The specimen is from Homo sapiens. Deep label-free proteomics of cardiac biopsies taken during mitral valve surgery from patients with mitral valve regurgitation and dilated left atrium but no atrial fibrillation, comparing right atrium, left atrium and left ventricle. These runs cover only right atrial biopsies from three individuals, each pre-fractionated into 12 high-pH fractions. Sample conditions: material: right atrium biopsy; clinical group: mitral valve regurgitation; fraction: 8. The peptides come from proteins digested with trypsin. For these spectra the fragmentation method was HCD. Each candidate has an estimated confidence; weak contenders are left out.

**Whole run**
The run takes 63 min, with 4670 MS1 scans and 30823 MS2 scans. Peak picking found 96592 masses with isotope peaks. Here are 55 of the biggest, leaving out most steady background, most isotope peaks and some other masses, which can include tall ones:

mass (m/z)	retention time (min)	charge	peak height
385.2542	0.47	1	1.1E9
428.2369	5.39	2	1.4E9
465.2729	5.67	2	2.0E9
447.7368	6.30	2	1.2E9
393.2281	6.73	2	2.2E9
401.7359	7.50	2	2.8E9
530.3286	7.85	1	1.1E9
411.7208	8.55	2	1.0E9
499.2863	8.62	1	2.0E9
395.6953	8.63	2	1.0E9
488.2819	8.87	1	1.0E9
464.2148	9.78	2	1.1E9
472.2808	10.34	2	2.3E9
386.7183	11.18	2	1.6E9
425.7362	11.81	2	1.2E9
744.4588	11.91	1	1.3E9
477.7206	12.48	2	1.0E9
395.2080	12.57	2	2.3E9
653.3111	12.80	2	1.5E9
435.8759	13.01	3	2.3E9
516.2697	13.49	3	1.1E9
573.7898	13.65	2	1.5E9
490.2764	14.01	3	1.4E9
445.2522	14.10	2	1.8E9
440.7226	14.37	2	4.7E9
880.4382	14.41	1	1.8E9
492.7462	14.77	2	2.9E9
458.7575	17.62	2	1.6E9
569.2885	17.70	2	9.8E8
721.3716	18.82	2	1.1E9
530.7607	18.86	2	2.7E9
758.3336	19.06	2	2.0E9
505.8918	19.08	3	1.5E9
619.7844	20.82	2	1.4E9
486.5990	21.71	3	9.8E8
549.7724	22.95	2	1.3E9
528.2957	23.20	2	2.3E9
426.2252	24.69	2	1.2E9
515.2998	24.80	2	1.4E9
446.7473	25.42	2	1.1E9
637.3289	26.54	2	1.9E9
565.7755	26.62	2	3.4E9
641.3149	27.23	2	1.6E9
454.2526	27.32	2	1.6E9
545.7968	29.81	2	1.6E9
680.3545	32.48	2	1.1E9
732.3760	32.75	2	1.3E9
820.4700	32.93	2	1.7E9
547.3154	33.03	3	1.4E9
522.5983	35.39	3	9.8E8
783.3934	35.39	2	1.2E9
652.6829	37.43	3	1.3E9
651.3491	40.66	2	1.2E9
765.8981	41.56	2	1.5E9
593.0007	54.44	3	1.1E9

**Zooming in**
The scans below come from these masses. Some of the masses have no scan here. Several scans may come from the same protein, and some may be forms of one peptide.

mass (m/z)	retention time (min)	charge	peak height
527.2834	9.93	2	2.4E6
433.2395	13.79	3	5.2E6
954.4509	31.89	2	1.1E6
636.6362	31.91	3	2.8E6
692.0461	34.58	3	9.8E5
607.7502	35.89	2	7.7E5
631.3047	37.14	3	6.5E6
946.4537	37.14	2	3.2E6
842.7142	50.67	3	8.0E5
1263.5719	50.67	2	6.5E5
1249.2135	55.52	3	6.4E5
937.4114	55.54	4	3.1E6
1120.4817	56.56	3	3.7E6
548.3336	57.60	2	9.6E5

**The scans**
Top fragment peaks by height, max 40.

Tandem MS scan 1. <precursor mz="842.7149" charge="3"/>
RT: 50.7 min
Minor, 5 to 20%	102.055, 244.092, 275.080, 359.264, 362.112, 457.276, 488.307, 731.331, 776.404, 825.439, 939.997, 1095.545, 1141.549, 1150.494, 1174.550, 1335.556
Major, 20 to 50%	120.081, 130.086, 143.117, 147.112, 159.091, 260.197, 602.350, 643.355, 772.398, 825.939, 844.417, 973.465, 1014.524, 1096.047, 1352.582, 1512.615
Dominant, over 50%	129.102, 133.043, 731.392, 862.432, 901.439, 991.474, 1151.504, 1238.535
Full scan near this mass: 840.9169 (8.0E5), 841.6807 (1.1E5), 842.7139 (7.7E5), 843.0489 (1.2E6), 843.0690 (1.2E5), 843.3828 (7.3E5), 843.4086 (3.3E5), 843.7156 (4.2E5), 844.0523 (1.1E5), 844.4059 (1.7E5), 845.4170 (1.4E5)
Ranking:
1. GLKGTWEELC[Carbamidomethyl]NSC[Carbamidomethyl]EMENEVLK, 99%
Protein: Fatty acid CoA ligase Acsl3 (ACSL3, O95573)
Interpreted peaks: 129.10 = y1-18, 862.43 = y7, 991.47 = y8, 901.44 = b8, 1151.50 = y9, 1238.54 = y10, 731.39 = y6, 133.04 = imm. C(cam), 1014.52 = b9, 260.20 = y2, 147.11 = y1, 1352.58 = y11, 602.35 = y5, 130.09 = y1-17, 159.09 = imm. W, 772.40 = b7, 643.36 = b6, 844.42 = y7-18, 143.12 = a2, 1512.62 = y12, 973.47 = y8-18, 102.06 = imm. E, 359.26 = y3, 275.08 = int C[Carbamidomethyl]N, 457.28 = b5, 1335.56 = y11-17, 362.11 = int C[Carbamidomethyl]NS, 1174.55 = b10, 488.31 = y4, 244.09 = int EN

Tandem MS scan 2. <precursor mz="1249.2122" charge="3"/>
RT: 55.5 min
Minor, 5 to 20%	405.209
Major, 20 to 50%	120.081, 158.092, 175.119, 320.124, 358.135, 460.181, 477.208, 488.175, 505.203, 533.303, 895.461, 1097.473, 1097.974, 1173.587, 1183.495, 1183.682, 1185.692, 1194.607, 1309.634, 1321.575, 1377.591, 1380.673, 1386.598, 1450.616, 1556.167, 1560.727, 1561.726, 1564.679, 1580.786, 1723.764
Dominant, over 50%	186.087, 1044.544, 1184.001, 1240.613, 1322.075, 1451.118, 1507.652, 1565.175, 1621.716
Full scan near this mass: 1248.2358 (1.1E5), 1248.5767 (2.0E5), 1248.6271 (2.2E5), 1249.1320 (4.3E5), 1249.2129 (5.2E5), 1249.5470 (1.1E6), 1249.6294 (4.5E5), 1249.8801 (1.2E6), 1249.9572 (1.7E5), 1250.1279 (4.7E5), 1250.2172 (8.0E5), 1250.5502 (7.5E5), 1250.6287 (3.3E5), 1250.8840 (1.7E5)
Ranking:
1. NADGFIDLEEYIGDMYSHDGNTDEPEWVKTER, 90%
Protein: Calumenin (CALU, O43852)
Interpreted peaks: 1565.18 = y26^2 isotope, 1184.00 = y20^2 isotope, 1451.12 = y24^2 isotope, 1322.08 = y22^2 isotope, 1044.54 = y8, 186.09 = b2, 1173.59 = y9, 1183.50 = y20^2, 505.20 = b5, 158.09 = a2, 1097.97 = y18^2 isotope, 477.21 = a5, 1561.73 = y13 isotope, 1564.68 = y26^2, 358.14 = b4, 1560.73 = y13, 533.30 = y4, 120.08 = imm. F, 175.12 = y1, 1321.58 = y22^2, 1097.47 = y18^2, 320.12 = int DGF, 488.18 = b5-17, 1556.17 = y26-17^2, 1377.59 = y23-17^2, 1450.62 = y24^2, 405.21 = y3

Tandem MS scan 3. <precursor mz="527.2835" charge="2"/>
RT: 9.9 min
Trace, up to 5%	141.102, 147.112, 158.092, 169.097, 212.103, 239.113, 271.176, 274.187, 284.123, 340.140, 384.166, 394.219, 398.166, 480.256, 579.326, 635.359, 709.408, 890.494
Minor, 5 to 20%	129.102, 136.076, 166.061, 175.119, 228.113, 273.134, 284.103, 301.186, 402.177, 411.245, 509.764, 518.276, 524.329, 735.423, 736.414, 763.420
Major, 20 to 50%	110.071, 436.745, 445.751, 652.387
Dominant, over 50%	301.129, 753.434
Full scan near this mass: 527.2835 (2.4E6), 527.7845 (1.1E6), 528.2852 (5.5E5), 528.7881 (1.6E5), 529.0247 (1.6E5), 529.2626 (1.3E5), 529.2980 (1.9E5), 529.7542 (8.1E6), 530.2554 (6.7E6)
Ranking:
1. YHTQIHVR, 99%
Protein: WD repeat-containing protein 44 (WDR44, Q5JSH3)
Interpreted peaks: 753.43 = y6, 301.13 = b2, 436.75 = y7-18^2, 652.39 = y5, 110.07 = imm. H, 445.75 = y7^2, 175.12 = y1, 518.28 = precursor-18^2, 273.13 = a2, 735.42 = y6-18, 524.33 = y4, 411.25 = y3, 736.41 = y6-17, 136.08 = imm. Y, 402.18 = b3, 239.11 = int HT, 274.19 = y2, 394.22 = y3-17, 890.49 = y7, 384.17 = b3-18, 635.36 = y5-17, 480.26 = int HTQI, 158.09 = y1-17

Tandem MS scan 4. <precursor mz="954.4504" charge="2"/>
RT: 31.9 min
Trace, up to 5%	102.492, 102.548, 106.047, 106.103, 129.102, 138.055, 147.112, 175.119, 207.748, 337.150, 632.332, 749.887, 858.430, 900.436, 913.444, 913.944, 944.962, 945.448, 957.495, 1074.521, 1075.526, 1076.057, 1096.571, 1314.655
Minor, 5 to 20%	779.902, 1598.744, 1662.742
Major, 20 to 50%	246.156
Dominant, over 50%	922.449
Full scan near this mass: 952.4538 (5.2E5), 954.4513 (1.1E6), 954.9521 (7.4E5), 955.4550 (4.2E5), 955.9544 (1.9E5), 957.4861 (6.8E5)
Ranking:
1. SM[Oxidation]DNMTVRVPETVADAR, 90%
Protein: Adrenodoxin, mitochondrial (FDX1, P10109)
Interpreted peaks: 922.45 = precursor-64^2, 246.16 = y2, 1598.74 = b15-64, 779.90 = y14^2, 1662.74 = b15, 945.45 = precursor-18^2, 858.43 = y8, 175.12 = y1, 632.33 = y6, 1096.57 = y10-17, 957.50 = y9

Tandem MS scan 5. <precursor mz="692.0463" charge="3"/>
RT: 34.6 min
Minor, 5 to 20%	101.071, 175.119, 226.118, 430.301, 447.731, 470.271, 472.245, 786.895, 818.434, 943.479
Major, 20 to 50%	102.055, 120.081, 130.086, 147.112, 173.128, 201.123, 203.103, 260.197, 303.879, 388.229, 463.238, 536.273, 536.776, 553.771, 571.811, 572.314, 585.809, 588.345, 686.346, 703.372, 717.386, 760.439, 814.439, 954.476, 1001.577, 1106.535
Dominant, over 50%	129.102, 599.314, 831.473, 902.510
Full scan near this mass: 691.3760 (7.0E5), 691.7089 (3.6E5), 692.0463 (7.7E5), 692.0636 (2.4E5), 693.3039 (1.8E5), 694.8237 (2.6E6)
Ranking:
1. ARLEESKEQVAAMQAGLLK at M+2, 99%
Protein: E3 ubiquitin-protein ligase HECTD3 (HECTD3, Q5T447)
Interpreted peaks: 902.51 = y9, 129.10 = y1-18, 831.47 = y8, 599.31 = b5, 147.11 = y1, 686.35 = b6, 814.44 = b7, 130.09 = y1-17, 1001.58 = y10, 760.44 = y7, 260.20 = y2, 536.78 = b9^2 isotope, 463.24 = b8-18^2, 102.06 = imm. E, 536.27 = b9^2, 585.81 = b10^2, 943.48 = b8, 101.07 = imm. Q, 472.25 = b8^2, 430.30 = y4, 470.27 = b4

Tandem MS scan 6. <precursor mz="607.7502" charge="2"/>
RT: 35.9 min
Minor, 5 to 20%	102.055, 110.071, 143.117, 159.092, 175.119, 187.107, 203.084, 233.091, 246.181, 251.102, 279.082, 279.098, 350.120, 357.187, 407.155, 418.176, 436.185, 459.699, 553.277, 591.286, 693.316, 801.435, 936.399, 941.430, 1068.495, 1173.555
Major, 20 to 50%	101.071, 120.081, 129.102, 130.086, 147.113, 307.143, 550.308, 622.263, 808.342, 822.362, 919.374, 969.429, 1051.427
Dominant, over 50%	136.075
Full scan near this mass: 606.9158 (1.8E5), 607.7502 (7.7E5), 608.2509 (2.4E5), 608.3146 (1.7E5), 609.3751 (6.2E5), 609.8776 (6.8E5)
Ranking:
1. YDQWWEC[Carbamidomethyl]K, 99%
Protein: E3 ubiquitin-protein ligase HECTD3 (HECTD3, Q5T447)
Interpreted peaks: 136.08 = imm. Y, 129.10 = y1-18, 147.11 = y1, 307.14 = y2, 622.26 = y4, 808.34 = y5, 130.09 = y1-17, 101.07 = imm. Q, 919.37 = y6-17, 1051.43 = y7, 436.19 = y3, 418.18 = y3-18, 159.09 = imm. W, 251.10 = a2, 279.10 = b2, 407.16 = b3, 102.06 = imm. E, 459.70 = y6-18^2, 936.40 = y6

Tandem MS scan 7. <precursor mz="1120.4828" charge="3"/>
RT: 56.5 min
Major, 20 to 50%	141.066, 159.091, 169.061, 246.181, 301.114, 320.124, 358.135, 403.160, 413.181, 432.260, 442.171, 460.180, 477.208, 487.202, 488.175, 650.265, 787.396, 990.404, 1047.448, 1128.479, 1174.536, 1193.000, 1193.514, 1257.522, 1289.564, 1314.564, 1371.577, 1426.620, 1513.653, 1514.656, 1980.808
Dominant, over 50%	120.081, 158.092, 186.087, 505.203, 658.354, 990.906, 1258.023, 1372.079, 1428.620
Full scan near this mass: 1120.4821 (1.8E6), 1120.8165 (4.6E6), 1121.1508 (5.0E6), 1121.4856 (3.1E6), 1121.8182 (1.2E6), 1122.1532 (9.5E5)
Relative to scan 2, the neutral mass is about 386.19 Da lighter. Recurring here: that scan's b2, b4 and b5. Moved by the same mass, divided by the ion's charge: that scan's y8 to 658.35 (y5 here), y9 to 787.40 (y6 here), y13 to 1174.54 (y10 here), y20^2 to 990.40 (y17^2 here), y22^2 to 1128.48 (y19^2 here).
Ranking:
1. NADGFIDLEEYIGDMYSHDGNTDEPEWVK, 99%
Protein: Calumenin (CALU, O43852)
Interpreted peaks: 186.09 = b2, 658.35 = y5, 158.09 = a2, 505.20 = b5, 1258.02 = y21^2 isotope, 990.91 = y17^2 isotope, 120.08 = imm. F, 787.40 = y6, 477.21 = a5, 1174.54 = y10, 358.14 = b4, 432.26 = y3, 990.40 = y17^2, 320.12 = int DGF, 487.20 = int DLEE, 1514.66 = y13 isotope, 1289.56 = y11, 488.18 = b5-17, 301.11 = b3, 169.06 = b2-17, 1513.65 = y13, 1371.58 = y23^2, 1128.48 = y19^2, 246.18 = y2, 159.09 = imm. W, 1257.52 = y21^2, 413.18 = int PEW, 1426.62 = y12, 1193.00 = y20^2

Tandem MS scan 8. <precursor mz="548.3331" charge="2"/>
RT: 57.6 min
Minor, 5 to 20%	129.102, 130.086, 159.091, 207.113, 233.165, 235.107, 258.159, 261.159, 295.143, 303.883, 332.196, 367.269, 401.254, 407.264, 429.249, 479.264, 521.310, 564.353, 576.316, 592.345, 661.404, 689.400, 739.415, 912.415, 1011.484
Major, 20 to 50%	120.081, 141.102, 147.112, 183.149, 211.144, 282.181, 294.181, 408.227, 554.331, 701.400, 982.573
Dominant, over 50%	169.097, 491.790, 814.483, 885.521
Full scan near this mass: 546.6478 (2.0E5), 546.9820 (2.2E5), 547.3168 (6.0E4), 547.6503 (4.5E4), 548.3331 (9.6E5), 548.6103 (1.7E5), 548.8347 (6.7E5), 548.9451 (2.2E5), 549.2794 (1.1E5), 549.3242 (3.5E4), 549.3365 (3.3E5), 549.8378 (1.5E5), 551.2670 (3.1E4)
Ranking:
1. LPAIFFLFK, 50%
2. LPALFFLFK, 50%
Mass alone cannot separate the I and L versions.
Protein: Probable ATP-dependent RNA helicase DDX60-like (DDX60L, Q5H9U9) (or a close relative)
Interpreted peaks, assuming the first: 885.52 = y7, 491.79 = y8^2, 814.48 = y6, 169.10 = int PA, 701.40 = y5, 141.10 = int PA-28, 982.57 = y8, 294.18 = y2, 282.18 = b3, 147.11 = y1, 183.15 = a2, 408.23 = int IFF, 554.33 = y4, 120.08 = imm. F, 211.14 = b2, 576.32 = int PAIFF, 689.40 = b6, 129.10 = y1-18, 407.26 = y3, 479.26 = int AIFF, 429.25 = int PAIF, 130.09 = y1-17, 332.20 = int AIF, 261.16 = int IF, 295.14 = int FF, 661.40 = a6, 521.31 = int IFFL, 233.17 = int IF-28

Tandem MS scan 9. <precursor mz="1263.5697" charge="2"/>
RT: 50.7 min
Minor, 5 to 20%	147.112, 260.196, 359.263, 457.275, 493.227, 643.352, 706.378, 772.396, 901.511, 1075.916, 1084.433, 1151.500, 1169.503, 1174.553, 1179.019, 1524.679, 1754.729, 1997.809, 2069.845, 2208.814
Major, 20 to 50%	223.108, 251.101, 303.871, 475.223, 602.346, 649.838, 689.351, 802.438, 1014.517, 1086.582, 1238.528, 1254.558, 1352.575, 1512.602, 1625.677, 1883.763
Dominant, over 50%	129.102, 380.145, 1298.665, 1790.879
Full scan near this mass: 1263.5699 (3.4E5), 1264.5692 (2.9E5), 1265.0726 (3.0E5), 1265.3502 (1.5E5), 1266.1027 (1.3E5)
Same neutral mass as scan 1, in a different charge state and at about the same time. Recurring here: scan 1's y1, y2, y3, y5, y9, y10, y11 and y12.
Ranking:
1. GLKGTWEELC[Carbamidomethyl]NSC[Carbamidomethyl]EMENEVLK, 99%
Protein: Fatty acid CoA ligase Acsl3 (ACSL3, O95573)
Interpreted peaks: 129.10 = y1-18, 1512.60 = y12, 1254.56 = precursor-18^2, 602.35 = y5, 1625.68 = y13, 1238.53 = y10, 1014.52 = b9, 1352.58 = y11, 1883.76 = y15, 260.20 = y2, 2069.85 = y16, 772.40 = b7, 147.11 = y1, 457.28 = b5, 1084.43 = b18^2, 1754.73 = y14, 643.35 = b6, 359.26 = y3, 1174.55 = b10, 1169.50 = y19-18^2, 1151.50 = y9, 1075.92 = b18-17^2

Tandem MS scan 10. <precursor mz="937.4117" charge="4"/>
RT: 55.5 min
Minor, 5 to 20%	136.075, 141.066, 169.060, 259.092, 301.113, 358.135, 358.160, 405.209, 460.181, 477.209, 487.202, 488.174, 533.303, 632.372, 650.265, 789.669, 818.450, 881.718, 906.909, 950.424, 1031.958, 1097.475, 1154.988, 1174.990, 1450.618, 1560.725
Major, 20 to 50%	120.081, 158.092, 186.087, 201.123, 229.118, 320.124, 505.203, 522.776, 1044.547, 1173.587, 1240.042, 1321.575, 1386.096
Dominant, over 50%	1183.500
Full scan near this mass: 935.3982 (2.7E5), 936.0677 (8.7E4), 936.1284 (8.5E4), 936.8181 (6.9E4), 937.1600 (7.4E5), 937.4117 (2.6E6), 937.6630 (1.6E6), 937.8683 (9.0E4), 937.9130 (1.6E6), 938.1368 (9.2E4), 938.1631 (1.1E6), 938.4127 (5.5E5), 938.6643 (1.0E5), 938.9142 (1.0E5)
Ranking:
1. NADGFIDLEEYIGDMYSHDGNTDEPEWVKTER at M+1, 99%
Protein: Calumenin (CALU, O43852)
Interpreted peaks: 1183.50 = y20^2, 186.09 = b2, 158.09 = a2, 1044.55 = y8, 1240.04 = y21^2, 1321.58 = y22^2, 120.08 = imm. F, 522.78 = y8^2, 1386.10 = y23^2, 320.12 = int DGF, 1173.59 = y9, 505.20 = b5, 229.12 = int ID, 201.12 = int ID-28, 1097.48 = y18^2, 487.20 = int DLEE, 533.30 = y4, 477.21 = a5, 1450.62 = y24^2, 950.42 = y16^2, 818.45 = y6, 136.08 = imm. Y, 1174.99 = y20-17^2, 906.91 = y15^2, 632.37 = y5, 358.14 = b4, 1560.73 = y13, 1031.96 = y17^2, 259.09 = int EE, 169.06 = b2-17, 405.21 = y3, 1154.99 = y19^2, 358.16 = int DLE, 301.11 = b3, 488.17 = b5-17

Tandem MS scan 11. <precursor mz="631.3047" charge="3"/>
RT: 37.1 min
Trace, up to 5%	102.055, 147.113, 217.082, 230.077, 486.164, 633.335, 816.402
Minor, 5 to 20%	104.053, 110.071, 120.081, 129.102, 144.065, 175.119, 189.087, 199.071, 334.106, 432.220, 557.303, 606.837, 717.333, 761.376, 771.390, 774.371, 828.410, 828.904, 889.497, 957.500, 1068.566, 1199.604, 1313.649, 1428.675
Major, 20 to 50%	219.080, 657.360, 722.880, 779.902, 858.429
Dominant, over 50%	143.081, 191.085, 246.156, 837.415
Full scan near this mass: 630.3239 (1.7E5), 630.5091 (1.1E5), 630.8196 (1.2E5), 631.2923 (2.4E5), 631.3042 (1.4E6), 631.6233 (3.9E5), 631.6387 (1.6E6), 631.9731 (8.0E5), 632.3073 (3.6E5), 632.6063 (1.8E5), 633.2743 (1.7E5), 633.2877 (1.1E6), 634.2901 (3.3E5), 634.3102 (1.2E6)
Against scan 4, the neutral mass is about 15.99 Da lighter. Shared peaks include scan 4's y1, y2, y8, y9 and y14^2.
Ranking:
1. SMDNMTVRVPETVADAR, 99%
Protein: Adrenodoxin, mitochondrial (FDX1, P10109)
Interpreted peaks: 246.16 = y2, 837.42 = y15^2, 191.09 = a2, 657.36 = y12^2, 858.43 = y8, 779.90 = y14^2, 722.88 = y13^2, 219.08 = b2, 828.90 = y15-17^2, 606.84 = y11^2, 175.12 = y1, 557.30 = y10^2, 334.11 = b3, 432.22 = y4, 104.05 = imm. M, 761.38 = y7, 828.41 = y15-18^2, 771.39 = y14-17^2, 957.50 = y9, 102.06 = imm. E, 230.08 = int DN

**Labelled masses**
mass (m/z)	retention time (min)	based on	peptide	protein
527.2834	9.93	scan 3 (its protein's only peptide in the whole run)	YHTQIHVR	WDR44 (rests on one peptide)
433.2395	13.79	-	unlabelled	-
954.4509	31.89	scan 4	SM[Oxidation]DNMTVRVPETVADAR	FDX1
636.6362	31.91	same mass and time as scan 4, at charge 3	SM[Oxidation]DNMTVRVPETVADAR	FDX1
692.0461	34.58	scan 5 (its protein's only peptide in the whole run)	ARLEESKEQVAAMQAGLLK at M+2	HECTD3 (rests on one peptide)
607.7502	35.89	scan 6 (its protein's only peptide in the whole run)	YDQWWEC[Carbamidomethyl]K	HECTD3 (rests on one peptide)
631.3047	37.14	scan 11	SMDNMTVRVPETVADAR	FDX1
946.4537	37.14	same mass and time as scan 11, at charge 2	SMDNMTVRVPETVADAR	FDX1
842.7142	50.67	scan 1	GLKGTWEELC[Carbamidomethyl]NSC[Carbamidomethyl]EMENEVLK	ACSL3
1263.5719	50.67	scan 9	GLKGTWEELC[Carbamidomethyl]NSC[Carbamidomethyl]EMENEVLK	ACSL3
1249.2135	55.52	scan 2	NADGFIDLEEYIGDMYSHDGNTDEPEWVKTER	CALU
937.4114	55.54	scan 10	NADGFIDLEEYIGDMYSHDGNTDEPEWVKTER at M+1	CALU
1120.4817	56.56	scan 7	NADGFIDLEEYIGDMYSHDGNTDEPEWVK	CALU
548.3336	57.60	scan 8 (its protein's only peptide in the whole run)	LPAIFFLFK (I or L uncertain)	DDX60L (or a close relative) (rests on one peptide)

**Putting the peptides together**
- Scans 2, 7 and 10: 2 peptides of Calumenin (CALU, O43852). These scans cover residues 203-234 of its 315 residues.
- Scans 5 and 6: 2 peptides of E3 ubiquitin-protein ligase HECTD3 (HECTD3, Q5T447). These scans cover residues 524-531 and 706-724 of its 861 residues.